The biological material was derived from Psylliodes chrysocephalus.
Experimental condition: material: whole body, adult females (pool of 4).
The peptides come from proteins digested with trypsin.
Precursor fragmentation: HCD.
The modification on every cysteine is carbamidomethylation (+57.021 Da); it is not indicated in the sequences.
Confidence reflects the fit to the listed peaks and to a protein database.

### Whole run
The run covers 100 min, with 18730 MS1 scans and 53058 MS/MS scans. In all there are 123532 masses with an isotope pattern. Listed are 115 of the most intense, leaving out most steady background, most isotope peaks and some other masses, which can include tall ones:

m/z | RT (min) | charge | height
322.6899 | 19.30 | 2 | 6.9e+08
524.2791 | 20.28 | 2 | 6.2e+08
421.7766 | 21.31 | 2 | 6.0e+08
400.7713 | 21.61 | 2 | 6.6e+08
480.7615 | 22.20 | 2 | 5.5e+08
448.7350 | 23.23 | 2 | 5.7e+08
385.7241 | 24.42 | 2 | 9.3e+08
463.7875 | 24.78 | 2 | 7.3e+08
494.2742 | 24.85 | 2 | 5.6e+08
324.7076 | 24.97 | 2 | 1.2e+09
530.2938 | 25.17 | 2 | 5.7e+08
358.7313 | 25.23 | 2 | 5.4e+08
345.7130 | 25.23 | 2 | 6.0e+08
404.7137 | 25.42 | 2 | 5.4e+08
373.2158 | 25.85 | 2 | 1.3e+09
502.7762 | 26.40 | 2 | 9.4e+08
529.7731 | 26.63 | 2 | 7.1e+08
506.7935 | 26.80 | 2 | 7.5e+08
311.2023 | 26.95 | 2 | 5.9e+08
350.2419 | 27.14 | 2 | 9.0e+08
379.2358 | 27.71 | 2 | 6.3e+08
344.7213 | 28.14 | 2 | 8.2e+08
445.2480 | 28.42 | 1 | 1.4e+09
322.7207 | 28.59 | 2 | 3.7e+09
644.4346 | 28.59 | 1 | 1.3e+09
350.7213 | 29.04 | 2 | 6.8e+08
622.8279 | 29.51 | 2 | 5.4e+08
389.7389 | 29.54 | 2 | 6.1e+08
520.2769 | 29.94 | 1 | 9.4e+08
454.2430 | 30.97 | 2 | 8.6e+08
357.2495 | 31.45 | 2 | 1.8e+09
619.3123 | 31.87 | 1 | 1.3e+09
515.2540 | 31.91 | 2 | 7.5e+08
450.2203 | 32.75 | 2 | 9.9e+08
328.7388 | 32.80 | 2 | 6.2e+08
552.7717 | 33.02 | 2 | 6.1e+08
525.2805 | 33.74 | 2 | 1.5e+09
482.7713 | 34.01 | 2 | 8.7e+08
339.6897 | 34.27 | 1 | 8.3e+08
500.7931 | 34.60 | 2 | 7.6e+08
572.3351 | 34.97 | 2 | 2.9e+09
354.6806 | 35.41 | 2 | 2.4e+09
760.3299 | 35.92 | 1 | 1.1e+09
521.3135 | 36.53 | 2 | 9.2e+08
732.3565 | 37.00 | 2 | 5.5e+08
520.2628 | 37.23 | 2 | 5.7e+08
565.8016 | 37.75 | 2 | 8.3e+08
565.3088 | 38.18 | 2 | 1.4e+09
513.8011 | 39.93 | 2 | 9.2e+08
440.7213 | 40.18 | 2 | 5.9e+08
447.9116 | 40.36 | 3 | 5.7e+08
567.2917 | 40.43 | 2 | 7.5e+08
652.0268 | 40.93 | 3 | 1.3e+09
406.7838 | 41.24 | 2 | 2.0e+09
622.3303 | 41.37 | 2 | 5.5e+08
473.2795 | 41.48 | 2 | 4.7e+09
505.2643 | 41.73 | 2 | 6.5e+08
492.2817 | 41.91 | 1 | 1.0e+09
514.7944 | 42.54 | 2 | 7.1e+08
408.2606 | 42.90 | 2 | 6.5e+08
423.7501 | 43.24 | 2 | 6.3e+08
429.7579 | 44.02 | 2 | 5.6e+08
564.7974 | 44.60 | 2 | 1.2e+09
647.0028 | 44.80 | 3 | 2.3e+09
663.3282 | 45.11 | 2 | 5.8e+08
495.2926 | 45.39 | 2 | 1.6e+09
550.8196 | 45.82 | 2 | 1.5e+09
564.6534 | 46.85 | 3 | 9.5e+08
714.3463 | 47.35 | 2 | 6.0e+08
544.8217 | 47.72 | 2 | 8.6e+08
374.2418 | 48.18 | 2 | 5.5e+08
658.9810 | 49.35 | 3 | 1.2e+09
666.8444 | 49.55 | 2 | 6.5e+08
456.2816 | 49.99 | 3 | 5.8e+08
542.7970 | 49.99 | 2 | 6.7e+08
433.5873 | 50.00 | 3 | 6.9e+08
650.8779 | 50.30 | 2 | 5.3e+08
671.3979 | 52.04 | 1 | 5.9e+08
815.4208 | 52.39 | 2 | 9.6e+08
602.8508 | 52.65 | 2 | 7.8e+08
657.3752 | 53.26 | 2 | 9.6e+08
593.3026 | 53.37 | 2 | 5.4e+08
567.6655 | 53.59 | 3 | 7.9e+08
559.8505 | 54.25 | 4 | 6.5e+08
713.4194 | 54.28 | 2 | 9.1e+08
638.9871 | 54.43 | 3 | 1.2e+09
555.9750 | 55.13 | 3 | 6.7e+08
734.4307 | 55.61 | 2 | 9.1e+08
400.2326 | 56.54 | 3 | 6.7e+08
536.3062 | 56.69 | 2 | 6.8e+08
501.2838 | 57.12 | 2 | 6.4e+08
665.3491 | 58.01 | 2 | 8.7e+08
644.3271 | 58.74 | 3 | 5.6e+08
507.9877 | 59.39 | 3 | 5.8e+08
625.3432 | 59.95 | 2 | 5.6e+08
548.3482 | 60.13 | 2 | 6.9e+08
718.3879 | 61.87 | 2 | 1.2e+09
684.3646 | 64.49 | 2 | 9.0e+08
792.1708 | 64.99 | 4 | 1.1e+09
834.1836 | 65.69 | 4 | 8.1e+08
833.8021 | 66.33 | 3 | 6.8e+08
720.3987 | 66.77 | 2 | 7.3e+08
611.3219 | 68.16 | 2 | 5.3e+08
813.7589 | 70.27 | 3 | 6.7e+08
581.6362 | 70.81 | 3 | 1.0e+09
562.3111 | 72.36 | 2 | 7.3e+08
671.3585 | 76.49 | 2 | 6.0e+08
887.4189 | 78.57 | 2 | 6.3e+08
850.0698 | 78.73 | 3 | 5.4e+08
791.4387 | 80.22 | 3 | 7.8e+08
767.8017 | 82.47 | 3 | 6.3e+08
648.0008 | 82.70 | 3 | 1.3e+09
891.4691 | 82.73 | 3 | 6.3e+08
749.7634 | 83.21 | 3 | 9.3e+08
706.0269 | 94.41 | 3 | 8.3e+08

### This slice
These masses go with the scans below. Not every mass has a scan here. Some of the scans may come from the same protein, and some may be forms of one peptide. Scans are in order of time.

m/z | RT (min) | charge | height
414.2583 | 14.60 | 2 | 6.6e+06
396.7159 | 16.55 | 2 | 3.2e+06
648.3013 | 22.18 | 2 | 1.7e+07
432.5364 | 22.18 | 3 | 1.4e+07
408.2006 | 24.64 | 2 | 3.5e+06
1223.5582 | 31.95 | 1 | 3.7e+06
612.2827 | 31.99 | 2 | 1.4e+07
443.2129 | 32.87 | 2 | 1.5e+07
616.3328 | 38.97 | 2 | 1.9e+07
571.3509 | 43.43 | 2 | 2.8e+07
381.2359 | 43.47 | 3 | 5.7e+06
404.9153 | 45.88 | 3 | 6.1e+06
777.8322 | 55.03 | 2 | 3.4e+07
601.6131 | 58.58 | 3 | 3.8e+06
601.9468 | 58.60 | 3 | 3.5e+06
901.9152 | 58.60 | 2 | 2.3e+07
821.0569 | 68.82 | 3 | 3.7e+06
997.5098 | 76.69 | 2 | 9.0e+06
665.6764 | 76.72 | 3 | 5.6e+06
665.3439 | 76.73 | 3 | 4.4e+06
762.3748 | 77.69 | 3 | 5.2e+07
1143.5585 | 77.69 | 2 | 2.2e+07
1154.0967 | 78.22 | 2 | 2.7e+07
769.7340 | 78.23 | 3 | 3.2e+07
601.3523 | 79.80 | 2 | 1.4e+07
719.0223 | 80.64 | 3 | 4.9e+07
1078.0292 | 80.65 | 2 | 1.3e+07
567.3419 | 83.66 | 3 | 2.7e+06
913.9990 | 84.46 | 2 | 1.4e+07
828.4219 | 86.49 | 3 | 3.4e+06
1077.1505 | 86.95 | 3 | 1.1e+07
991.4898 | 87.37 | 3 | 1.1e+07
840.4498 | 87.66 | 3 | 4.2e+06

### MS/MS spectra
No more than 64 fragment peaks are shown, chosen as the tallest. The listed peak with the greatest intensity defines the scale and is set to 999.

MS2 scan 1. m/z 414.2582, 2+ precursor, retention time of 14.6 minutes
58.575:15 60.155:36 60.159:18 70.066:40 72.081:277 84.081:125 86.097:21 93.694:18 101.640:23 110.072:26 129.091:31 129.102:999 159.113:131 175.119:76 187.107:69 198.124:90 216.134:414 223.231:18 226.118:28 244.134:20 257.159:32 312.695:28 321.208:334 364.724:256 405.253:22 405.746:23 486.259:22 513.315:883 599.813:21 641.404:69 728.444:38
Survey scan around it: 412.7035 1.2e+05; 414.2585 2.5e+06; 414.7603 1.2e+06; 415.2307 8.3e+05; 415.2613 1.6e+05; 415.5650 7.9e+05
Proposed sequence: VSKPQLR
Confidence: moderate
Not ruled out: none
Source protein: Mitochondrial cytochrome c oxidase subunit VIc/VIIs domain-containing protein (PSYICH_LOCUS12543, A0A9P0D9A0), if the peptide is right
Ions assigned: immonium P = 70.066 | immonium V = 72.081 | immonium K-NH3 = 84.081 | immonium L/I = 86.097 | a2 = 159.113 | y1 = 175.119 | b2 = 187.107 | int PQ-CO = 198.124 | int SK = 216.134 | int PQ = 226.118 | y4++ = 257.159 | y5-NH3++ = 312.695 | y5++ = 321.208 | y6++ = 364.724 | precursor-H2O++ = 405.253 | precursor-NH3++ = 405.746 | y4 = 513.315 | y5 = 641.404 | y6 = 728.444

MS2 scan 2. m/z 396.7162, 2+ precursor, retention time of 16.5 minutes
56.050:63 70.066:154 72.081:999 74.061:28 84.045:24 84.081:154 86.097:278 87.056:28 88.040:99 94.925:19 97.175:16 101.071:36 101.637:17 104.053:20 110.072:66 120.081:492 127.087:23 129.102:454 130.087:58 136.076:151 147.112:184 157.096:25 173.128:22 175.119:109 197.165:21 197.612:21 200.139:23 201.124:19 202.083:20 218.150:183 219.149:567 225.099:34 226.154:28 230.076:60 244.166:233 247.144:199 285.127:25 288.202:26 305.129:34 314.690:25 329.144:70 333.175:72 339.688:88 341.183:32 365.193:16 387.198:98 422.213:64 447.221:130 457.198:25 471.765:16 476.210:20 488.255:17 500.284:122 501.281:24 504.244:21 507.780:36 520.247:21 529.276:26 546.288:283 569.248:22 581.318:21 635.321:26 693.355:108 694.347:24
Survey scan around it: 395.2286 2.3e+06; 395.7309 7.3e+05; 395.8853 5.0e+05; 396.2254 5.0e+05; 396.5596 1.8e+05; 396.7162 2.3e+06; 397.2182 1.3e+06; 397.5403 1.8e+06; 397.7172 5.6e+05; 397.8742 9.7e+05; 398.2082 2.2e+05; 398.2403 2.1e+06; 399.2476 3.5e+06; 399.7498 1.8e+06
Proposed sequence: VFVNDAK
Confidence: very strong
Not ruled out: none
Source protein: Mitochondrial cytochrome c oxidase subunit VIc/VIIs domain-containing protein (PSYICH_LOCUS12543, A0A9P0D9A0)
Ions assigned: immonium V = 72.081 | immonium K-NH3 = 84.081 | immonium N = 87.056 | immonium D = 88.040 | immonium F = 120.081 | y1-H2O = 129.102 | y1-NH3 = 130.087 | y1 = 147.112 | y2-H2O = 200.139 | y2-NH3 = 201.124 | int ND-CO = 202.083 | y2 = 218.150 | a2 = 219.149 | int ND = 230.076 | b2 = 247.144 | int VND = 329.144 | y3 = 333.175 | y4 = 447.221 | int FVND = 476.210 | y5 = 546.288 | y6 = 693.355

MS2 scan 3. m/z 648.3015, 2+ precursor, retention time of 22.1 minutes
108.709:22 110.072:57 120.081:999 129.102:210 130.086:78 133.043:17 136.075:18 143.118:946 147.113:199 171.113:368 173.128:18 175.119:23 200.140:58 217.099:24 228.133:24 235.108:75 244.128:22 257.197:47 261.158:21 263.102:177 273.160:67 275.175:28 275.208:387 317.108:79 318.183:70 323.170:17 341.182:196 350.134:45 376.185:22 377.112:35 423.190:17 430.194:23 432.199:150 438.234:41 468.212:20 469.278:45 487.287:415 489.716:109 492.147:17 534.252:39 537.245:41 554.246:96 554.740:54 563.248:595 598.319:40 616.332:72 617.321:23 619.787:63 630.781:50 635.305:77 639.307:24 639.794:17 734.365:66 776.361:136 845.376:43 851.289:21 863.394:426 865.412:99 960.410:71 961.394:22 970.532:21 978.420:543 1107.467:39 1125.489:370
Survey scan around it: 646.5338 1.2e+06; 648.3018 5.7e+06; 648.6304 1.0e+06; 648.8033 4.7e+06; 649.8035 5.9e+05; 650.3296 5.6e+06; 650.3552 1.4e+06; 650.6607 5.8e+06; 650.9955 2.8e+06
Proposed sequence: GLFDSCEPDKK
Confidence: very strong
Not ruled out: none
Source protein: Mitochondrial cytochrome c oxidase subunit VIc/VIIs domain-containing protein (PSYICH_LOCUS12543, A0A9P0D9A0)
Ions assigned: immonium F = 120.081 | y1-H2O = 129.102 | y1-NH3 = 130.086 | immonium C(cam) = 133.043 | a2 = 143.118 | y1 = 147.113 | b2 = 171.113 | int FD-CO = 235.108 | int DK = 244.128 | y2-H2O = 257.197 | int LF = 261.158 | int FD = 263.102 | y2 = 275.208 | b3 = 318.183 | int PDK = 341.182 | int FDS = 350.134 | int LFD = 376.185 | int SCE = 377.112 | y7++ = 432.199 | y4-H2O = 469.278 | y4 = 487.287 | y8++ = 489.716 | y9-H2O++ = 554.246 | y9-NH3++ = 554.740 | y9++ = 563.248 | y5-H2O = 598.319 | y5 = 616.332 | y10++ = 619.787 | precursor-NH3++ = 639.794 | y6 = 776.361 | y7-H2O = 845.376 | y7 = 863.394 | y8-H2O = 960.410 | y8-NH3 = 961.394 | y8 = 978.420 | y9 = 1125.489

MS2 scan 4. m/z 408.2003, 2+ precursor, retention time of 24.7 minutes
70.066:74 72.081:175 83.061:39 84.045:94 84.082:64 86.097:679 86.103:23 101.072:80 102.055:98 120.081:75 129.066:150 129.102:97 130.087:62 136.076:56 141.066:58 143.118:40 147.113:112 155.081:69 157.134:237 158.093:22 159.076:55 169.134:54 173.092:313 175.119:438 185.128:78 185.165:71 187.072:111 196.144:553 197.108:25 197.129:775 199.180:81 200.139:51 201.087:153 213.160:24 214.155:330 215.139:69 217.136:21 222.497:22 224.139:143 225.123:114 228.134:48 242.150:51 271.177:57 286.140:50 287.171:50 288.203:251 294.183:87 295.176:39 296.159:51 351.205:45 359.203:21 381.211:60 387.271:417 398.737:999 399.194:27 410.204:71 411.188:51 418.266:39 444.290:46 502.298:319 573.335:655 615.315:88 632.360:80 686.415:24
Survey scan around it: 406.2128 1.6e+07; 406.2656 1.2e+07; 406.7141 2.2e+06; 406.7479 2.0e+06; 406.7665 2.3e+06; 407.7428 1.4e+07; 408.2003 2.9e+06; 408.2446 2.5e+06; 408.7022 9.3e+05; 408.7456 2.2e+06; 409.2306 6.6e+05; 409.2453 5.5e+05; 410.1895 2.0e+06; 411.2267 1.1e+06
Proposed sequence: none found

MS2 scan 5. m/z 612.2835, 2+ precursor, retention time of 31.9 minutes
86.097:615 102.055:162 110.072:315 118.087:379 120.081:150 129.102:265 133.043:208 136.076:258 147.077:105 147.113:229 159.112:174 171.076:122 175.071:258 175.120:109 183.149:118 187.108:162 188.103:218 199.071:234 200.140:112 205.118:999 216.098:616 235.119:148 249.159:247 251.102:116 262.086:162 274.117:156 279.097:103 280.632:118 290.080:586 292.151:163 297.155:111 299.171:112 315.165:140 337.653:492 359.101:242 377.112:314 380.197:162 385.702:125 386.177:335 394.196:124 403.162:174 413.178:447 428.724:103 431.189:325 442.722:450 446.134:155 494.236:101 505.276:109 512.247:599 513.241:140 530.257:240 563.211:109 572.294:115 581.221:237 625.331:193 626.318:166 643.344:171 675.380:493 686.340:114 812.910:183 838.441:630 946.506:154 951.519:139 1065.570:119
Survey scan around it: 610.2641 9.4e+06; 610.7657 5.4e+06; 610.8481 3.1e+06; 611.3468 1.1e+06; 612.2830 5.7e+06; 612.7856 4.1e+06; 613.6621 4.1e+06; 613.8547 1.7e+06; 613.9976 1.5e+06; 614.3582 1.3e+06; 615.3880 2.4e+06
Proposed sequence: NTNTVICESSV
Confidence: very strong
Not ruled out: none
Source protein: C-type lectin domain-containing protein (PSYICH_LOCUS7453, A0A9P0CV82)
Ions assigned: immonium L/I = 86.097 | immonium E = 102.055 | y1 = 118.087 | immonium C(cam) = 133.043 | y2-H2O = 187.108 | a2 = 188.103 | b2-NH3 = 199.071 | y2 = 205.118 | b2 = 216.098 | y3 = 292.151 | int NTV-H2O = 297.155 | int NTV = 315.165 | int CES-H2O = 359.101 | int CES = 377.112 | int ICE = 403.162 | b4-H2O = 413.178 | b4 = 431.189 | b5-H2O = 512.247 | b5 = 530.257 | y5-H2O = 563.211 | y5 = 581.221 | b6-H2O = 625.331 | b6-NH3 = 626.318 | b6 = 643.344

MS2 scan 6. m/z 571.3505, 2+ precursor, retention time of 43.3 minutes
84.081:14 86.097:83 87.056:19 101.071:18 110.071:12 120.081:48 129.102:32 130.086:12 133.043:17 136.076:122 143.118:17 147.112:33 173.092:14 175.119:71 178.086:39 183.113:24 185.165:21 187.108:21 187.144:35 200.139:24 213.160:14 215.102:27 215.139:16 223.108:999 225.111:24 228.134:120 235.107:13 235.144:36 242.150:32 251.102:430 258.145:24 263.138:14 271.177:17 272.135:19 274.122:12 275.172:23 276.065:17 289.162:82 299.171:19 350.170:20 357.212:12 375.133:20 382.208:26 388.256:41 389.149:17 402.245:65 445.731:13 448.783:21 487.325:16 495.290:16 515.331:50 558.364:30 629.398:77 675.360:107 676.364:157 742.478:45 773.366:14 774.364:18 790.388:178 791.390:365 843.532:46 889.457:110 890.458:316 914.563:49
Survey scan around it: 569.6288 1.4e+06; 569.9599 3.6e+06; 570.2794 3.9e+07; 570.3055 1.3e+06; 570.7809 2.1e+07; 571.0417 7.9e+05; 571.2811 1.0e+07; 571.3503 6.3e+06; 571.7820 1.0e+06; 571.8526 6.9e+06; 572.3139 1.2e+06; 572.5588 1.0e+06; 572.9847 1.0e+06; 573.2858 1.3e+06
Proposed sequence: AGVATLAAVIQK
Confidence: very strong
Not ruled out: none
Source protein: Mitochondrial cytochrome c oxidase subunit VIc/VIIs domain-containing protein (PSYICH_LOCUS12543, A0A9P0D9A0)
Ions assigned: immonium K-NH3 = 84.081 | immonium L/I = 86.097 | a2 = 101.071 | y1-H2O = 129.102 | y1-NH3 = 130.086 | y1 = 147.112 | a3 = 200.139 | b3 = 228.134 | y2-NH3 = 258.145 | a4 = 271.177 | y2 = 275.172 | b4 = 299.171 | b5-H2O = 382.208 | y3 = 388.256 | y9-H2O++ = 448.783 | y4 = 487.325 | b6-H2O = 495.290 | y5 = 558.364 | y6 = 629.398 | y7 = 742.478 | y8 = 843.532 | y9 = 914.563

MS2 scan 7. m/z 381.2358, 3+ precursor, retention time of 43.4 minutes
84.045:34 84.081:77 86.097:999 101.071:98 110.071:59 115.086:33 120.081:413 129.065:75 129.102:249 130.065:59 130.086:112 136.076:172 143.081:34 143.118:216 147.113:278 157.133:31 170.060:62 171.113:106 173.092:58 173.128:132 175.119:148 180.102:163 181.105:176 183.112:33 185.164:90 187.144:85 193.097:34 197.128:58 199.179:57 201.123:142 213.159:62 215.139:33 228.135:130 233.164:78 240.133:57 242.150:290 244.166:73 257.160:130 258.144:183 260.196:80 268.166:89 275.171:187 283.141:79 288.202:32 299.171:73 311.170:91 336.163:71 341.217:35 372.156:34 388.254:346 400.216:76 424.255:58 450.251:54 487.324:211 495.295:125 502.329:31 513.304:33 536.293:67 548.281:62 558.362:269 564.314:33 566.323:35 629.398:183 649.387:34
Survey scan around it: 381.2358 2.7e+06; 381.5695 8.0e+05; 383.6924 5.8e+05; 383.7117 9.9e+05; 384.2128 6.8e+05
The same neutral mass as scan 6, in a different charge state and at about the same time. Shared peaks include scan 6's b3, b4, y1, y2, y3, y4, y5 and y6.
Proposed sequence: AGVATLAAVIQK
Confidence: very strong
Not ruled out: none
Source protein: Mitochondrial cytochrome c oxidase subunit VIc/VIIs domain-containing protein (PSYICH_LOCUS12543, A0A9P0D9A0)
Ions assigned: immonium Q-NH3 = 84.045 | immonium K-NH3 = 84.081 | immonium L/I = 86.097 | a2 = 101.071 | int AA-CO = 115.086 | b2 = 129.065 | y1-H2O = 129.102 | y1-NH3 = 130.086 | int AA = 143.081 | int VA-CO = 143.118 | y1 = 147.113 | int VA = 171.113 | int AT = 173.092 | int VI-CO = 185.164 | int TL-CO = 187.144 | int TL-H2O = 197.128 | int VI = 213.159 | int TL = 215.139 | b3 = 228.135 | int IQ = 242.150 | y4++ = 244.166 | y2-H2O = 257.160 | y2-NH3 = 258.144 | y2 = 275.171 | b4 = 299.171 | int VIQ = 341.217 | y3 = 388.254 | b5 = 400.216 | y4 = 487.324 | b6-H2O = 495.295 | b6 = 513.304 | y5 = 558.362 | y6 = 629.398

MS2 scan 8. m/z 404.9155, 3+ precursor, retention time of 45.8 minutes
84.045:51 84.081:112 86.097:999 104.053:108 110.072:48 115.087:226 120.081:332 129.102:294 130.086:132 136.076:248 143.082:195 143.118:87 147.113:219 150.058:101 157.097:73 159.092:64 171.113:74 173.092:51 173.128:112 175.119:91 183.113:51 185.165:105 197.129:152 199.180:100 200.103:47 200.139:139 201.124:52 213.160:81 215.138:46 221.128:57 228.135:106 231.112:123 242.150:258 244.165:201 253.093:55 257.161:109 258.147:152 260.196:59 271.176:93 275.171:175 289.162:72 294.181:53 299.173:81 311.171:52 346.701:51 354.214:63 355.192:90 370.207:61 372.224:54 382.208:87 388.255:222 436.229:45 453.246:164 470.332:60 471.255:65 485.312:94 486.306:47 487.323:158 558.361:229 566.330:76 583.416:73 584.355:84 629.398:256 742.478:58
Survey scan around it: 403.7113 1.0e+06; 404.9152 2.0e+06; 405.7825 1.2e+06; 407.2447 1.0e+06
Against scan 6, the neutral mass is about 71.04 Da heavier. Shared peaks include scan 6's y1, y2, y3, y4, y5, y6 and y7. Shifted by that mass: scan 6's b3 to 299.173 (b4 here), b4 to 370.207 (b5 here).
Proposed sequence: AAGVATLAAVIQK
Confidence: very strong
Not ruled out: none
Source protein: Mitochondrial cytochrome c oxidase subunit VIc/VIIs domain-containing protein (PSYICH_LOCUS12543, A0A9P0D9A0)
Ions assigned: immonium Q-NH3 = 84.045 | immonium K-NH3 = 84.081 | immonium L/I = 86.097 | a2 = 115.087 | y1-H2O = 129.102 | y1-NH3 = 130.086 | b2 = 143.082 | int VA-CO = 143.118 | y1 = 147.113 | int GV = 157.097 | int VA = 171.113 | int AT = 173.092 | int VI-CO = 185.165 | int TL-H2O = 197.129 | b3 = 200.103 | int VI = 213.160 | int TL = 215.138 | int AGV = 228.135 | int IQ = 242.150 | y4++ = 244.165 | y2-H2O = 257.161 | y2-NH3 = 258.147 | a4 = 271.176 | y2 = 275.171 | b4 = 299.173 | b5 = 370.207 | y3 = 388.255 | b6-H2O = 453.246 | b6 = 471.255 | y4 = 487.323 | y5 = 558.361 | b7-H2O = 566.330 | y6 = 629.398 | y7 = 742.478

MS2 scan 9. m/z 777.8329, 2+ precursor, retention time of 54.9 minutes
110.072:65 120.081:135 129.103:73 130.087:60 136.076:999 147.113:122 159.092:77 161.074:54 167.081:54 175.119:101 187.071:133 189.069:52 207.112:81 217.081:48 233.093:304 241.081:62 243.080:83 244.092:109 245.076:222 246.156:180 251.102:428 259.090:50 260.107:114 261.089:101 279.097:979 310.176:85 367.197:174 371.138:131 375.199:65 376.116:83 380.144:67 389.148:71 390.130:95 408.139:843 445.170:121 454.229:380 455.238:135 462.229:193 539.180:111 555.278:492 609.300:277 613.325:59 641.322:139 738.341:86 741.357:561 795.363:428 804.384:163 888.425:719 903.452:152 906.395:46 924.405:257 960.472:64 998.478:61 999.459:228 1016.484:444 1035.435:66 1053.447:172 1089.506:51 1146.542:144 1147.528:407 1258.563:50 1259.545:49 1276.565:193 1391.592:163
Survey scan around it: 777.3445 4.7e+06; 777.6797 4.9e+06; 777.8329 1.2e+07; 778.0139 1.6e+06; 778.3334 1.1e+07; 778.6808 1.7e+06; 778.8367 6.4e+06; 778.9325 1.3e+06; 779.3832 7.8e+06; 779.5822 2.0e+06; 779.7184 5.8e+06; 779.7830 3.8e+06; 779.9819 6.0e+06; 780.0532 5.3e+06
Proposed sequence: YDEMQFWTSGYK
Confidence: very strong
Not ruled out: none
Source protein: C-type lectin domain-containing protein (PSYICH_LOCUS7453, A0A9P0CV82)
Ions assigned: immonium F = 120.081 | y1-H2O = 129.103 | y1-NH3 = 130.087 | immonium Y = 136.076 | y1 = 147.113 | immonium W = 159.092 | int DE-CO = 217.081 | int DE = 245.076 | a2 = 251.102 | int MQ = 260.107 | b2-H2O = 261.089 | b2 = 279.097 | y2 = 310.176 | y3 = 367.197 | int EMQ-H2O = 371.138 | int DEM = 376.116 | a3 = 380.144 | int EMQ = 389.148 | b3-H2O = 390.130 | b3 = 408.139 | y4 = 454.229 | b4 = 539.180 | y5 = 555.278 | y6 = 741.357 | y7 = 888.425 | y8-H2O = 998.478 | y8-NH3 = 999.459 | y8 = 1016.484 | y9 = 1147.528 | y10-H2O = 1258.563 | y10-NH3 = 1259.545 | y10 = 1276.565 | y11 = 1391.592

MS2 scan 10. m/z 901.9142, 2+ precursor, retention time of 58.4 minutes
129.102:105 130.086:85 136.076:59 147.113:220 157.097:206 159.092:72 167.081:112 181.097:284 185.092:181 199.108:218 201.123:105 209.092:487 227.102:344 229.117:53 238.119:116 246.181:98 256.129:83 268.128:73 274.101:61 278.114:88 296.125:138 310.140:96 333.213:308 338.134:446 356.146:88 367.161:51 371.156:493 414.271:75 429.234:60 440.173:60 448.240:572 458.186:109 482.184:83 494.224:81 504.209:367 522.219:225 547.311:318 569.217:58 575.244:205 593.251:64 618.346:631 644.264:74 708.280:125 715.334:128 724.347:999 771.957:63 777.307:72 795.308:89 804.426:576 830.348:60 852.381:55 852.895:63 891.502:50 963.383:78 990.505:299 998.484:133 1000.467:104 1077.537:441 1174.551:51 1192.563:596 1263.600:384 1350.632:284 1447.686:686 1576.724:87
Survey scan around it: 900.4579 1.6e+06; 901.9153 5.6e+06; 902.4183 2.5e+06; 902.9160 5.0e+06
Proposed sequence: EPEPSADSWWAVDSVK
Confidence: very strong
Not ruled out: none
Source protein: C-type lectin domain-containing protein (PSYICH_LOCUS7453, A0A9P0CV82)
Ions assigned: y1-H2O = 129.102 | y1-NH3 = 130.086 | y1 = 147.113 | int PS-CO = 157.097 | immonium W = 159.092 | int PS-H2O = 167.081 | int PS = 185.092 | a2 = 199.108 | b2-H2O = 209.092 | b2 = 227.102 | int PSA-H2O = 238.119 | y2 = 246.181 | int PSA = 256.129 | y3 = 333.213 | b3-H2O = 338.134 | b3 = 356.146 | int PSAD = 371.156 | y4 = 448.240 | int PSADS = 458.186 | b5-H2O = 522.219 | y5 = 547.311 | b6-H2O = 593.251 | y6 = 618.346 | int PSADSW = 644.264 | b7-H2O = 708.280 | y13-H2O++ = 715.334 | y13++ = 724.347 | b8-H2O = 795.308 | y7 = 804.426 | y8 = 990.505 | y9 = 1077.537 | y10-H2O = 1174.551 | y10 = 1192.563 | y11 = 1263.600 | y12 = 1350.632 | y13 = 1447.686 | y14 = 1576.724

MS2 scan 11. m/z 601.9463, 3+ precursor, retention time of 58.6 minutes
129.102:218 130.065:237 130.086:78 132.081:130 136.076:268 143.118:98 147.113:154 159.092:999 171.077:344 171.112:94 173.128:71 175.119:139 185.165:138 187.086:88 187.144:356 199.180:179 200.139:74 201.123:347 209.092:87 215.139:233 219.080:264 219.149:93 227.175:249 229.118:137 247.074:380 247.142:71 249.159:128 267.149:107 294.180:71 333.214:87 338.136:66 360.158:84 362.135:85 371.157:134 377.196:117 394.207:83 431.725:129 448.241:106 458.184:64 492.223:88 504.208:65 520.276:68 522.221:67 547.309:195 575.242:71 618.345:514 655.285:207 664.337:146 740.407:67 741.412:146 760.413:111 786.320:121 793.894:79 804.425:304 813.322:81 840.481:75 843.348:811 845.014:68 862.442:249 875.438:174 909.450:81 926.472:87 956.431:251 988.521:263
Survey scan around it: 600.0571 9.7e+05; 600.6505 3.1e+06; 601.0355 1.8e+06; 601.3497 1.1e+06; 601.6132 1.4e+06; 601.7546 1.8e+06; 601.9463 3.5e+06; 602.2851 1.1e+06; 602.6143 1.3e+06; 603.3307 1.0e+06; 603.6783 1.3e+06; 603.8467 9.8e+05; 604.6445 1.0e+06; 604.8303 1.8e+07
Proposed sequence: EPEPSADSWWAVDSVK as its M+1 isotope
Confidence: strong
Not ruled out: none
Source protein: C-type lectin domain-containing protein (PSYICH_LOCUS7453, A0A9P0CV82)
Ions assigned: y1-H2O = 129.102 | y1-NH3 = 130.086 | y1 = 147.113 | immonium W = 159.092 | b2-H2O = 209.092 | y3 = 333.214 | b3-H2O = 338.136 | int PSAD = 371.157 | y7-NH3++ = 394.207 | y4 = 448.241 | b5-H2O = 522.221 | y5 = 547.309 | y6 = 618.345 | y7 = 804.425 | b8 = 813.322

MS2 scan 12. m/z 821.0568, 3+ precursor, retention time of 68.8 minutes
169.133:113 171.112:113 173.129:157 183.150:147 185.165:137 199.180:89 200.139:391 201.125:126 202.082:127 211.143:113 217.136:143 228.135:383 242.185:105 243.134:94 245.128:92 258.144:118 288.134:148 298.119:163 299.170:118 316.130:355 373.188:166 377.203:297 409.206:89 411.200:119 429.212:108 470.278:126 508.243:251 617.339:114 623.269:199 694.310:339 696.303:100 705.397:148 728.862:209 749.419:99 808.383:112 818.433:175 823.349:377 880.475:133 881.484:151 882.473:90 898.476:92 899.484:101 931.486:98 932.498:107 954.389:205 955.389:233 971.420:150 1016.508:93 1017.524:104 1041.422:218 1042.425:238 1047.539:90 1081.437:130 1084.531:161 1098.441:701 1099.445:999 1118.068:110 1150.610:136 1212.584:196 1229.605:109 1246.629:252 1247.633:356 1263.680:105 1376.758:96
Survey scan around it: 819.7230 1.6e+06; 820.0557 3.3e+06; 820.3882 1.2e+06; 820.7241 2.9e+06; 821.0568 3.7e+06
Proposed sequence: no peptide assigned

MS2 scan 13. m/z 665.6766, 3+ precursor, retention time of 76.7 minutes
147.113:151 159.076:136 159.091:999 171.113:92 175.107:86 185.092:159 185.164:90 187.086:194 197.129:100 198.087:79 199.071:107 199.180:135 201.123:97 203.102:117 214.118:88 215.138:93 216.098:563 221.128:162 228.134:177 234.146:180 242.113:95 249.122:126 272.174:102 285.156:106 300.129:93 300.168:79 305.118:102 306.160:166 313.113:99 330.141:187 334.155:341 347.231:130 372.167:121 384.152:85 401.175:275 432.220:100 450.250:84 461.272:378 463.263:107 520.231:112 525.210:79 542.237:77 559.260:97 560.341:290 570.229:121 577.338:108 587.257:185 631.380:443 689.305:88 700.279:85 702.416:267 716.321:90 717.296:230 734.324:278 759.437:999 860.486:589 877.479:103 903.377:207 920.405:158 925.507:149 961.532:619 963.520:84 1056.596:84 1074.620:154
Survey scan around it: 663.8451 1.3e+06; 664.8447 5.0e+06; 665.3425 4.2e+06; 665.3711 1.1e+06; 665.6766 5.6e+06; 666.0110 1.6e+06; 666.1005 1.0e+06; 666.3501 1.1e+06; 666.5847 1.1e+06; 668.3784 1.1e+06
Proposed sequence: TNNAWFWLTTGAAVNLSK as its M+1 isotope
Confidence: very strong
Not ruled out: none
Source protein: C-type lectin domain-containing protein (PSYICH_LOCUS7453, A0A9P0CV82)
Ions assigned: y1 = 147.113 | int TG = 159.076 | immonium W = 159.091 | int AV = 171.113 | int TT-CO = 175.107 | int TT-H2O = 185.092 | int LT-H2O = 197.129 | b2-H2O = 198.087 | b2-NH3 = 199.071 | int LS = 201.123 | int TT = 203.102 | int VN = 214.118 | int LT = 215.138 | b2 = 216.098 | int NL = 228.134 | y2 = 234.146 | int AVN = 285.156 | int NNA = 300.129 | int WF-CO = 306.160 | b3-NH3 = 313.113 | b3 = 330.141 | int WF = 334.155 | y3 = 347.231 | int NAW = 372.167 | b4-NH3 = 384.152 | b4 = 401.175 | y4 = 461.272 | int WFW = 520.231 | a5 = 559.260 | y5 = 560.341 | b5-NH3 = 570.229 | b5 = 587.257 | y6 = 631.380 | y7 = 702.416 | b6-H2O = 716.321 | b6-NH3 = 717.296 | b6 = 734.324 | y8 = 759.437 | y9 = 860.486 | b7-NH3 = 903.377 | b7 = 920.405 | y10 = 961.532 | y11-H2O = 1056.596 | y11 = 1074.620

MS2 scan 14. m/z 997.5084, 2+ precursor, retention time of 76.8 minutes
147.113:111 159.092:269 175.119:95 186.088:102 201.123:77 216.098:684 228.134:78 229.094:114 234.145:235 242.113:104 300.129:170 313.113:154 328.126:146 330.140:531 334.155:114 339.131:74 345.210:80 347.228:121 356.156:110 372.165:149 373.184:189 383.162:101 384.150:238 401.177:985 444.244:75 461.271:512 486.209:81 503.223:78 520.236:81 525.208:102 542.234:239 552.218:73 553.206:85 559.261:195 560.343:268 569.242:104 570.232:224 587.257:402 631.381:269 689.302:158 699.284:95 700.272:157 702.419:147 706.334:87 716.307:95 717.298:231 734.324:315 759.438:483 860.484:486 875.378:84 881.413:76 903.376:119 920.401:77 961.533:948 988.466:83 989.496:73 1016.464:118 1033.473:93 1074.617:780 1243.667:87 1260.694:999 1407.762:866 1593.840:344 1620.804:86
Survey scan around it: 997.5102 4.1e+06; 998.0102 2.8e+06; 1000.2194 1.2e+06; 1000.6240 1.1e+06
Proposed sequence: TNNAWFWLTTGAAVNLSK
Confidence: very strong
Not ruled out: none
Source protein: C-type lectin domain-containing protein (PSYICH_LOCUS7453, A0A9P0CV82)
Ions assigned: y1 = 147.113 | immonium W = 159.092 | int NA = 186.088 | int LS = 201.123 | b2 = 216.098 | int NL = 228.134 | int NN = 229.094 | y2 = 234.145 | int NNA = 300.129 | b3-NH3 = 313.113 | b3 = 330.140 | int WF = 334.155 | y3 = 347.228 | int NAW = 372.165 | a4 = 373.184 | b4-H2O = 383.162 | b4-NH3 = 384.150 | b4 = 401.177 | y4-NH3 = 444.244 | y4 = 461.271 | int NNAW = 486.209 | int WFW = 520.236 | a5 = 559.261 | y5 = 560.343 | b5-H2O = 569.242 | b5-NH3 = 570.232 | b5 = 587.257 | y6 = 631.381 | y7 = 702.419 | a6 = 706.334 | b6-H2O = 716.307 | b6-NH3 = 717.298 | b6 = 734.324 | y8 = 759.438 | y9 = 860.484 | b7-NH3 = 903.376 | b7 = 920.401 | y10 = 961.533 | b8-NH3 = 1016.464 | y11 = 1074.617 | y12-NH3 = 1243.667 | y12 = 1260.694 | y13 = 1407.762 | y14 = 1593.840

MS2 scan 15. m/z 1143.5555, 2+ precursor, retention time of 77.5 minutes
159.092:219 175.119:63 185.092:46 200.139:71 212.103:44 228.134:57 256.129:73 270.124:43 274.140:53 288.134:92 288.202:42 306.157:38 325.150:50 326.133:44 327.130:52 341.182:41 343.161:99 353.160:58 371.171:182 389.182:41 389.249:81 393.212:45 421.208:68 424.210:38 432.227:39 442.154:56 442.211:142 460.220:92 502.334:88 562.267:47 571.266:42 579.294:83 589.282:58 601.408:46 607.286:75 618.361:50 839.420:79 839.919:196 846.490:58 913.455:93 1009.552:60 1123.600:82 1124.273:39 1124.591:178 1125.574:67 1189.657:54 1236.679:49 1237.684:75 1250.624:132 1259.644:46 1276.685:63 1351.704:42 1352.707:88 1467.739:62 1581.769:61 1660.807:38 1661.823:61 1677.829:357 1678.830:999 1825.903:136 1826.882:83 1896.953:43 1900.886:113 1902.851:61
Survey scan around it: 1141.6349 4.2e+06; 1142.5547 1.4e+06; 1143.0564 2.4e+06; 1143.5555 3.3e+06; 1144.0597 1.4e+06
Proposed sequence: WTTAFPN[+0.9840]DDINYNMVLTLR as its M+1 isotope
Confidence: weak
Not ruled out: WTTAFPNDDIN[+0.9840]YNMVLTLR as its M+1 isotope, very weak; WTTAFPNDDINYNMVLTLR as its M+2 isotope, very weak
Deamidation and a 13C precursor both add about 1 Da.
Source protein: C-type lectin domain-containing protein (PSYICH_LOCUS7453, A0A9P0CV82)
Ions assigned, taking the likeliest candidate: immonium W = 159.092 | y1 = 175.119 | int IN-CO = 200.139 | int IN = 228.134 | int TTA-H2O = 256.129 | b2-H2O = 270.124 | int TTA = 274.140 | b2 = 288.134 | y2 = 288.202 | int DIN = 343.161 | b3-H2O = 371.171 | b3 = 389.182 | y3 = 389.249 | int TTAF = 421.208 | a4 = 432.227 | b4-H2O = 442.211 | b4 = 460.220 | y4 = 502.334 | a5 = 579.294 | b5-H2O = 589.282 | y5 = 601.408 | b5 = 607.286 | y14++ = 839.919 | y7 = 846.490 | y15++ = 913.455 | y8 = 1009.552 | y9 = 1123.600 | y10 = 1236.679 | y10 M+1 = 1237.684 | y11 = 1351.704 | y11 M+1 = 1352.707 | y13 = 1581.769 | y14-H2O = 1660.807 | y14-H2O M+1 = 1661.823 | y14 = 1678.830 | y15 = 1825.903 | y16 = 1896.953

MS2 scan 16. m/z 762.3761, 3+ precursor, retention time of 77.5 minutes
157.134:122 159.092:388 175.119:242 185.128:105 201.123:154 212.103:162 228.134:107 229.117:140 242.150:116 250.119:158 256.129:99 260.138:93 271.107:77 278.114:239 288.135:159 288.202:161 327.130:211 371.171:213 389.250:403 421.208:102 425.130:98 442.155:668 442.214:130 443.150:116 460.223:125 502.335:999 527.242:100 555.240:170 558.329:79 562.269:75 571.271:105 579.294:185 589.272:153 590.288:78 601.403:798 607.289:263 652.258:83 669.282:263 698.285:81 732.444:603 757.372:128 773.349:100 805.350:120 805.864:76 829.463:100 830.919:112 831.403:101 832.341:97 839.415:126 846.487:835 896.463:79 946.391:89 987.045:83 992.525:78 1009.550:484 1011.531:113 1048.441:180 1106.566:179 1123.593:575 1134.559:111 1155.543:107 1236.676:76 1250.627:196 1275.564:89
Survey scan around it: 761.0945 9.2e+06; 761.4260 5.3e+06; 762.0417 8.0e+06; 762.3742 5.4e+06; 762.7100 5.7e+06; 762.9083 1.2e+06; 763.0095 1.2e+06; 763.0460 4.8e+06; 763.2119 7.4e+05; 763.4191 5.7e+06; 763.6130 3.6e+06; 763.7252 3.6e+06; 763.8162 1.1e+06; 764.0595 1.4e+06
Proposed sequence: WTTAFPNDDINYNMVLTLR as its M+1 isotope
Confidence: very strong
Not ruled out: none
Source protein: C-type lectin domain-containing protein (PSYICH_LOCUS7453, A0A9P0CV82)
Ions assigned: immonium W = 159.092 | y1 = 175.119 | int DI-CO = 201.123 | int PN = 212.103 | int IN = 228.134 | int DI = 229.117 | int NY-CO = 250.119 | a2 = 260.138 | int NY = 278.114 | b2 = 288.135 | y2 = 288.202 | int PND = 327.130 | b3-H2O = 371.171 | y3 = 389.250 | int TTAF = 421.208 | int PNDD = 442.155 | b4 = 460.223 | y4 = 502.335 | int PNDDI = 555.240 | a5 = 579.294 | b5-H2O = 589.272 | y5 = 601.403 | b5 = 607.289 | int PNDDIN = 669.282 | y6 = 732.444 | y7-NH3 = 829.463 | y14++ = 839.415 | y7 = 846.487 | y8-NH3 = 992.525 | y8 = 1009.550 | b9 = 1048.441 | y9-NH3 = 1106.566 | y9 = 1123.593 | y10 = 1236.676 | b11 = 1275.564

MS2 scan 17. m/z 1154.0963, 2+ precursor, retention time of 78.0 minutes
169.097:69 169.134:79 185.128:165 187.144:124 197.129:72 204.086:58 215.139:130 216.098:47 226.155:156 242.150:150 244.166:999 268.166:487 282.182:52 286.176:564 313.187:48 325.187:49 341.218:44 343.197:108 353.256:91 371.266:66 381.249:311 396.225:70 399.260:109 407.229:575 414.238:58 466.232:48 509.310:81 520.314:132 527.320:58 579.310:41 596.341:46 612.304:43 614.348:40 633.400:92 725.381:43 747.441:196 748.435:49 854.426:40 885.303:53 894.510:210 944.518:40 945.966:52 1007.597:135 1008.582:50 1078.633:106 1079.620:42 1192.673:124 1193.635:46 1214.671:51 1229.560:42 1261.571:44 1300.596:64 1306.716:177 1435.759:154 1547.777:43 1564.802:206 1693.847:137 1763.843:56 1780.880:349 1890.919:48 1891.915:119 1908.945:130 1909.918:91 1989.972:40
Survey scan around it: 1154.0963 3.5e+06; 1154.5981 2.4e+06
Proposed sequence: ALTIQSEEENNALFNLLYPK
Confidence: very strong
Not ruled out: none
Source protein: C-type lectin domain-containing protein (PSYICH_LOCUS7453, A0A9P0CV82)
Ions assigned: b2 = 185.128 | int LT-CO = 187.144 | int LT-H2O = 197.129 | int LT = 215.139 | int QS = 216.098 | y2-H2O = 226.155 | int IQ = 242.150 | y2 = 244.166 | b3-H2O = 268.166 | b3 = 286.176 | int TIQ-H2O = 325.187 | int NLL = 341.218 | int TIQ = 343.197 | a4 = 371.266 | b4-H2O = 381.249 | b4 = 399.260 | y3 = 407.229 | b5-H2O = 509.310 | y4 = 520.314 | b5 = 527.320 | b6-H2O = 596.341 | b6 = 614.348 | y5 = 633.400 | b7-H2O = 725.381 | y6 = 747.441 | b8-H2O = 854.426 | y7 = 894.510 | y16-H2O++ = 945.966 | y8 = 1007.597 | y9 = 1078.633 | y10 = 1192.673 | b11 = 1229.560 | b12 = 1300.596 | y11 = 1306.716 | y12 = 1435.759 | y13-NH3 = 1547.777 | y13 = 1564.802 | y14 = 1693.847 | y15-NH3 = 1763.843 | y15 = 1780.880 | y16-H2O = 1890.919 | y16-NH3 = 1891.915 | y16 = 1908.945

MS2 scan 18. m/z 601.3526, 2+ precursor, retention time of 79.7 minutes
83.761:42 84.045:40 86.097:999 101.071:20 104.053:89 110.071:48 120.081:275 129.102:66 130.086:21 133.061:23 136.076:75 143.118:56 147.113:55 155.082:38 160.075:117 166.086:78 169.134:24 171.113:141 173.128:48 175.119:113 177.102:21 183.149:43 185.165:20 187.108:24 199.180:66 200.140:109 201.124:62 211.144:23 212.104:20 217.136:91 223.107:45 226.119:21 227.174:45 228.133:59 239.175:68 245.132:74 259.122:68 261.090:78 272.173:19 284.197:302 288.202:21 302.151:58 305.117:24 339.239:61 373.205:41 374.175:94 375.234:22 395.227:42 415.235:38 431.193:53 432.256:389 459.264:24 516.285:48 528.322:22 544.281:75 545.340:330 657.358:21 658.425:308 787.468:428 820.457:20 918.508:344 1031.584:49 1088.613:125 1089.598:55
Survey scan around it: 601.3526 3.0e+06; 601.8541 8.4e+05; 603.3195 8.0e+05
Proposed sequence: LGLMEILGSLR
Confidence: very strong
Not ruled out: none
Source protein: Delta-aminolevulinic acid dehydratase (PSYICH_LOCUS1971, A0A9P0G4Y1)
Ions assigned: immonium E-H2O = 84.045 | immonium L/I = 86.097 | immonium M = 104.053 | a2 = 143.118 | b2 = 171.113 | int SL-CO = 173.128 | y1 = 175.119 | int IL-CO = 199.180 | int SL = 201.124 | int LM-CO = 217.136 | int IL = 227.174 | int LM = 245.132 | int ME = 261.090 | b3 = 284.197 | y2 = 288.202 | int GLM = 302.151 | int LME = 374.175 | y3 = 375.234 | b4 = 415.235 | int GLME = 431.193 | y4 = 432.256 | a5 = 516.285 | b5 = 544.281 | y5 = 545.340 | b6 = 657.358 | y6 = 658.425 | y7 = 787.468 | y8 = 918.508 | y9 = 1031.584 | y10 = 1088.613

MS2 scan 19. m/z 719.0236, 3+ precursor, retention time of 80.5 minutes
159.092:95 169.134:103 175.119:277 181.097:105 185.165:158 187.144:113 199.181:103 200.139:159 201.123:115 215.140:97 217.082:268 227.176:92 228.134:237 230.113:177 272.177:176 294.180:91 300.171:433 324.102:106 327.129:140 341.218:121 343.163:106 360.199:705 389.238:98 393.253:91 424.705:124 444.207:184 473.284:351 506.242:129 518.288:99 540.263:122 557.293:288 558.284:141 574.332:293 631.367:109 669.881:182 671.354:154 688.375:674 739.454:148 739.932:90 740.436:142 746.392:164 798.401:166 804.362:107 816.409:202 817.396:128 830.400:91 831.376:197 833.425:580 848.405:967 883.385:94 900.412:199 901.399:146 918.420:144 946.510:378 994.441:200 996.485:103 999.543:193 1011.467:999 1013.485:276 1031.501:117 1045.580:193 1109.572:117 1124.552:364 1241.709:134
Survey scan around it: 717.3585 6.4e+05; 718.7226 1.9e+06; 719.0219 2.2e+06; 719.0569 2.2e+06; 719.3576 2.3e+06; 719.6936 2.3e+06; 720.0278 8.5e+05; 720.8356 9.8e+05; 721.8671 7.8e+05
Proposed sequence: TDLNLMETLLYCNTIGQR
Confidence: very strong
Not ruled out: none
Source protein: C-type lectin domain-containing protein (PSYICH_LOCUS7453, A0A9P0CV82)
Ions assigned: y1 = 175.119 | int TL-CO = 187.144 | int LL-CO = 199.181 | int LN-CO = 200.139 | int TL = 215.140 | b2 = 217.082 | int LL = 227.176 | int LN = 228.134 | int YC = 324.102 | int LNL = 341.218 | int DLN = 343.163 | y3 = 360.199 | y7++ = 424.705 | b4 = 444.207 | y4 = 473.284 | y8++ = 506.242 | b5-NH3 = 540.263 | b5 = 557.293 | y5 = 574.332 | y6-NH3 = 671.354 | y6 = 688.375 | y7-H2O = 830.400 | y7-NH3 = 831.376 | y7 = 848.405 | b8-H2O = 900.412 | b8-NH3 = 901.399 | b8 = 918.420 | y8-NH3 = 994.441 | y8 = 1011.467 | b9-H2O = 1013.485 | b9 = 1031.501 | y9 = 1124.552

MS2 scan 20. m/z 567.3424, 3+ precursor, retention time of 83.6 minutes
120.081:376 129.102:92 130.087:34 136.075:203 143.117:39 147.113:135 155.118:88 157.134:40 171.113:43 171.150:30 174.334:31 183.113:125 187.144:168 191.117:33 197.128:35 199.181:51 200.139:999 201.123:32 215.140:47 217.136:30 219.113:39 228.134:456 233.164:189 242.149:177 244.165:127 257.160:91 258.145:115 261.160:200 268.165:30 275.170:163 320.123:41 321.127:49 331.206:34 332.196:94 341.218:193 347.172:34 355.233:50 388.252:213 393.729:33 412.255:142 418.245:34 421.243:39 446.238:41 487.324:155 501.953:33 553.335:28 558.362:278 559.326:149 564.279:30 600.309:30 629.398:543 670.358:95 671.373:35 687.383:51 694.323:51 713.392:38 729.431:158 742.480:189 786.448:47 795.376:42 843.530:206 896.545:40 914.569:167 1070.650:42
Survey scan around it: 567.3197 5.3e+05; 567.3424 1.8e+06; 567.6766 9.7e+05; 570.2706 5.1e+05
Relative to scan 8, this peptide measures about 487.28 Da heavier. Shared peaks include scan 8's y1, y2, y3, y4, y4++, y5, y6 and y7. Shifted by that mass: that scan's b3 to 687.383 (b7 here), b4 to 786.448 (b8 here).
Proposed sequence: NILFAAGVATLAAVIQK
Confidence: very strong
Not ruled out: none
Source protein: Mitochondrial cytochrome c oxidase subunit VIc/VIIs domain-containing protein (PSYICH_LOCUS12543, A0A9P0D9A0)
Ions assigned: immonium F = 120.081 | y1-H2O = 129.102 | y1-NH3 = 130.087 | int VA-CO = 143.117 | y1 = 147.113 | int VA = 171.113 | int TL-CO = 187.144 | int FA-CO = 191.117 | int TL-H2O = 197.128 | a2 = 200.139 | int TL = 215.140 | int FA = 219.113 | b2 = 228.134 | int LF-CO = 233.164 | int IQ = 242.149 | y4++ = 244.165 | y2-H2O = 257.160 | y2-NH3 = 258.145 | int LF = 261.160 | y2 = 275.170 | int LFA = 332.196 | b3 = 341.218 | int FAAG = 347.172 | int LAAV = 355.233 | y3 = 388.252 | int AVIQ = 412.255 | y4 = 487.324 | y5 = 558.362 | b5 = 559.326 | y6 = 629.398 | b7-NH3 = 670.358 | b7 = 687.383 | y7 = 742.480 | b8 = 786.448 | y8 = 843.530 | y9-H2O = 896.545 | y9 = 914.569 | y11 = 1070.650

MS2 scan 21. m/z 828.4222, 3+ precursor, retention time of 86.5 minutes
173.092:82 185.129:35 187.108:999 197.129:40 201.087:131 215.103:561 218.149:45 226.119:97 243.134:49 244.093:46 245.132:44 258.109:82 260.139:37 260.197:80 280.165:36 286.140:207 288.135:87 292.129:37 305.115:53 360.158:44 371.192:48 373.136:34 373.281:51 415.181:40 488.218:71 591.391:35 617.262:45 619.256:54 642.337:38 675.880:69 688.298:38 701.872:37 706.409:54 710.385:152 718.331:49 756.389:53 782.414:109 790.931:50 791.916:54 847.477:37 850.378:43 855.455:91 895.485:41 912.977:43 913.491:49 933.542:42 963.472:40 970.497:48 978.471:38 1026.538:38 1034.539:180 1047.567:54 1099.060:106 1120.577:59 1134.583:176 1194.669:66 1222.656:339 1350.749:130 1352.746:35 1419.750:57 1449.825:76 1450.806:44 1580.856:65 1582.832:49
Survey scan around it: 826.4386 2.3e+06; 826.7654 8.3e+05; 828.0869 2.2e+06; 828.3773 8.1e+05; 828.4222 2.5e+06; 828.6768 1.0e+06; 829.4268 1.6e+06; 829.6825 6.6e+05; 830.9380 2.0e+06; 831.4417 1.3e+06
Proposed sequence: DVAEGADMLMVKPVMIYMDILK as its M+1 isotope
Confidence: very strong
Not ruled out: none
Source protein: Delta-aminolevulinic acid dehydratase (PSYICH_LOCUS1971, A0A9P0G4Y1)
Ions assigned: int AE-CO = 173.092 | a2 = 187.108 | int PV = 197.129 | int AE = 201.087 | b2 = 215.103 | int GAD = 244.093 | int ML = 245.132 | int AEG = 258.109 | y2 = 260.197 | b3 = 286.140 | int DML = 360.158 | int EGAD = 373.136 | y3 = 373.281 | b4 = 415.181 | y11++ = 675.880 | y6 = 782.414 | y13++ = 790.931 | y14++ = 847.477 | y7 = 895.485 | y16++ = 970.497 | y8 = 1026.538 | y18++ = 1034.539 | y19++ = 1099.060 | y20++ = 1134.583 | y10 = 1222.656 | y11 = 1350.749 | y12 = 1449.825 | y13 = 1580.856

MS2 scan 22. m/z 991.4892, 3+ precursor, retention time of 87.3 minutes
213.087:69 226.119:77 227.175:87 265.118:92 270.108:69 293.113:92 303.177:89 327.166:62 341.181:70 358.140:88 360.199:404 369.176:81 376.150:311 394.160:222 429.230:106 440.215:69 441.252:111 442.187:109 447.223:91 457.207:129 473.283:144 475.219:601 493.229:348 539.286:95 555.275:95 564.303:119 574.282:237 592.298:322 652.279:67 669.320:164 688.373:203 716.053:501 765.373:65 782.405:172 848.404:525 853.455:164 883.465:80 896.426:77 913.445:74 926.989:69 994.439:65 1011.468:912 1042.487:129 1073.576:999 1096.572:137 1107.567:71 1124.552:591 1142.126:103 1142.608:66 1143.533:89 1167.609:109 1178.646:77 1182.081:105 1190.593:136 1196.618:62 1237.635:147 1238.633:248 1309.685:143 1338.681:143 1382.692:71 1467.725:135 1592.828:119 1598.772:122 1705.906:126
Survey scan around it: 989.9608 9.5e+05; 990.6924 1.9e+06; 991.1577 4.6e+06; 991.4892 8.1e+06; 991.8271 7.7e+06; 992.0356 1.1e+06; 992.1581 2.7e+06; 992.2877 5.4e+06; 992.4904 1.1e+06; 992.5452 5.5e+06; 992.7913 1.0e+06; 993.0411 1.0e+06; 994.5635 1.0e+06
Proposed sequence: EYTVVPQTDLNLMETLLYCNTIGQR as its M+1 isotope
Confidence: very strong
Not ruled out: none
Source protein: C-type lectin domain-containing protein (PSYICH_LOCUS7453, A0A9P0CV82)
Ions assigned: int PQ = 226.119 | int LL = 227.175 | a2 = 265.118 | b2 = 293.113 | y2 = 303.177 | int PQT = 327.166 | y3 = 360.199 | b3-H2O = 376.150 | b3 = 394.160 | y4 = 473.283 | b4-H2O = 475.219 | b4 = 493.229 | int PQTDL = 555.275 | a5 = 564.303 | b5-H2O = 574.282 | b5 = 592.298 | int PQTDLN = 669.320 | y6 = 688.373 | y7 = 848.404 | y15++ = 913.445 | y8-NH3 = 994.439 | y8 = 1011.468 | y9 = 1124.552 | y20-NH3++ = 1182.081 | y20++ = 1190.593 | y10 = 1237.635 | y10 M+1 = 1238.633 | y11 = 1338.681 | y12 = 1467.725 | y13 = 1598.772

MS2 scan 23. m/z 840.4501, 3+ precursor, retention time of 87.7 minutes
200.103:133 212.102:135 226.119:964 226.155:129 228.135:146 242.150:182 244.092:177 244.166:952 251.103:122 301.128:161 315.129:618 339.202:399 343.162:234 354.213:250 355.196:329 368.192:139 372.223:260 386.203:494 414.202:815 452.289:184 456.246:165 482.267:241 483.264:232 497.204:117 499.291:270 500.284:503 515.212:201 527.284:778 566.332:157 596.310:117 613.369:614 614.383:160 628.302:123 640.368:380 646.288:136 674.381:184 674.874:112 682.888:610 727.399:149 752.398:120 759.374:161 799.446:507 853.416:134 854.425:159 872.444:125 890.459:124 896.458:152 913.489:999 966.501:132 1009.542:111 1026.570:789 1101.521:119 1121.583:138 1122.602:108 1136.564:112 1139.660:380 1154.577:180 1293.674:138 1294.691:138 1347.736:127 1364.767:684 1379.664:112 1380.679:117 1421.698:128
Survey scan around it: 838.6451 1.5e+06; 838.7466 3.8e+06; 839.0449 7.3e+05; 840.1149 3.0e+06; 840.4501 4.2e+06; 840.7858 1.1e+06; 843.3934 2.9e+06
Proposed sequence: AGADVIISYYTPQILNWLQQPK as its M+1 isotope
Confidence: very strong
Not ruled out: none
Source protein: Delta-aminolevulinic acid dehydratase (PSYICH_LOCUS1971, A0A9P0G4Y1)
Ions assigned: b3 = 200.103 | int PQ = 226.119 | y2-H2O = 226.155 | int LN = 228.135 | int QI = 242.150 | int GAD = 244.092 | y2 = 244.166 | int SY = 251.103 | int NW = 301.128 | b4 = 315.129 | int PQI = 339.202 | int GADV = 343.162 | y3-H2O = 354.213 | y3-NH3 = 355.196 | y3 = 372.223 | a5 = 386.203 | b5 = 414.202 | int PQIL = 452.289 | y4-NH3 = 483.264 | y4 = 500.284 | int SYYT = 515.212 | b6 = 527.284 | int PQILN = 566.332 | y5 = 613.369 | b7 = 640.368 | y11-NH3++ = 674.381 | y11++ = 682.888 | b8 = 727.399 | y6 = 799.446 | b9-H2O = 872.444 | b9 = 890.459 | y7 = 913.489 | y8-NH3 = 1009.542 | y8 = 1026.570 | b11-H2O = 1136.564 | y9 = 1139.660 | b11 = 1154.577 | y11-NH3 = 1347.736 | y11 = 1364.767 | b13 = 1379.664 | b13 M+1 = 1380.679

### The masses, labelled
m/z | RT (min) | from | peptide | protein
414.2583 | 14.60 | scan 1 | VSKPQLR (uncertain) | Mitochondrial cytochrome c oxidase subunit VIc/VIIs domain-containing protein (A0A9P0D9A0), if the peptide is right
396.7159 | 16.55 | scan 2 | VFVNDAK | Mitochondrial cytochrome c oxidase subunit VIc/VIIs domain-containing protein (A0A9P0D9A0)
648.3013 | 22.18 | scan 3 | GLFDSCEPDKK | Mitochondrial cytochrome c oxidase subunit VIc/VIIs domain-containing protein (A0A9P0D9A0)
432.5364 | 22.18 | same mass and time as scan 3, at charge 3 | GLFDSCEPDKK | Mitochondrial cytochrome c oxidase subunit VIc/VIIs domain-containing protein (A0A9P0D9A0)
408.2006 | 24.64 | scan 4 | unknown | -
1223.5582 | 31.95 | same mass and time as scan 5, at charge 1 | NTNTVICESSV | C-type lectin domain-containing protein (A0A9P0CV82)
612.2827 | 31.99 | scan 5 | NTNTVICESSV | C-type lectin domain-containing protein (A0A9P0CV82)
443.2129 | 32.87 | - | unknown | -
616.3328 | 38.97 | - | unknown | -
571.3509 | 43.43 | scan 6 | AGVATLAAVIQK | Mitochondrial cytochrome c oxidase subunit VIc/VIIs domain-containing protein (A0A9P0D9A0)
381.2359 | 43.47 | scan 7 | AGVATLAAVIQK | Mitochondrial cytochrome c oxidase subunit VIc/VIIs domain-containing protein (A0A9P0D9A0)
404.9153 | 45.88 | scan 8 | AAGVATLAAVIQK | Mitochondrial cytochrome c oxidase subunit VIc/VIIs domain-containing protein (A0A9P0D9A0)
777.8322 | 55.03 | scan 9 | YDEMQFWTSGYK | C-type lectin domain-containing protein (A0A9P0CV82)
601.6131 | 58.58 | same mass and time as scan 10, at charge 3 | EPEPSADSWWAVDSVK | C-type lectin domain-containing protein (A0A9P0CV82)
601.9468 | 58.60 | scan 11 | EPEPSADSWWAVDSVK as its M+1 isotope | C-type lectin domain-containing protein (A0A9P0CV82)
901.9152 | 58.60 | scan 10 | EPEPSADSWWAVDSVK | C-type lectin domain-containing protein (A0A9P0CV82)
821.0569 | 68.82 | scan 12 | unknown | -
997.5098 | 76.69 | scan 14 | TNNAWFWLTTGAAVNLSK | C-type lectin domain-containing protein (A0A9P0CV82)
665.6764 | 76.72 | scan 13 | TNNAWFWLTTGAAVNLSK as its M+1 isotope | C-type lectin domain-containing protein (A0A9P0CV82)
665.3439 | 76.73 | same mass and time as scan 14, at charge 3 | TNNAWFWLTTGAAVNLSK | C-type lectin domain-containing protein (A0A9P0CV82)
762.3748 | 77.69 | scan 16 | WTTAFPNDDINYNMVLTLR as its M+1 isotope | C-type lectin domain-containing protein (A0A9P0CV82)
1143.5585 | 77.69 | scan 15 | WTTAFPN[+0.9840]DDINYNMVLTLR as its M+1 isotope (uncertain) | C-type lectin domain-containing protein (A0A9P0CV82)
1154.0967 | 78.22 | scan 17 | ALTIQSEEENNALFNLLYPK | C-type lectin domain-containing protein (A0A9P0CV82)
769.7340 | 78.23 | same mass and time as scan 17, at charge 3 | ALTIQSEEENNALFNLLYPK | C-type lectin domain-containing protein (A0A9P0CV82)
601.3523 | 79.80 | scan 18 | LGLMEILGSLR | Delta-aminolevulinic acid dehydratase (A0A9P0G4Y1)
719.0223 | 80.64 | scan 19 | TDLNLMETLLYCNTIGQR | C-type lectin domain-containing protein (A0A9P0CV82)
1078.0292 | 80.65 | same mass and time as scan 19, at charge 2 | TDLNLMETLLYCNTIGQR | C-type lectin domain-containing protein (A0A9P0CV82)
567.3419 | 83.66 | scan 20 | NILFAAGVATLAAVIQK | Mitochondrial cytochrome c oxidase subunit VIc/VIIs domain-containing protein (A0A9P0D9A0)
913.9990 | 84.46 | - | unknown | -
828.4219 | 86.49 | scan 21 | DVAEGADMLMVKPVMIYMDILK as its M+1 isotope | Delta-aminolevulinic acid dehydratase (A0A9P0G4Y1)
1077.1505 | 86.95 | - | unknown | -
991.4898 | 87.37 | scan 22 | EYTVVPQTDLNLMETLLYCNTIGQR as its M+1 isotope | C-type lectin domain-containing protein (A0A9P0CV82)
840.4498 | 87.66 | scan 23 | AGADVIISYYTPQILNWLQQPK as its M+1 isotope | Delta-aminolevulinic acid dehydratase (A0A9P0G4Y1)

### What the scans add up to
- Scans 2, 3, 6, 7, 8 and 20: 5 peptides of Mitochondrial cytochrome c oxidase subunit VIc/VIIs domain-containing protein (PSYICH_LOCUS12543, A0A9P0D9A0). These scans cover residues 25-48 and 72-82 of its 82 residues. Scan 1 may belong here too.
- Scans 5, 9, 10, 11, 13, 14, 15, 16, 17, 19 and 22: 8 peptides of C-type lectin domain-containing protein (PSYICH_LOCUS7453, A0A9P0CV82). These scans cover residues 46-166 of its 166 residues.
- Scans 18, 21 and 23: 3 peptides of Delta-aminolevulinic acid dehydratase (PSYICH_LOCUS1971, A0A9P0G4Y1). These scans cover residues 249-270, 306-316 and 318-339 of its 342 residues.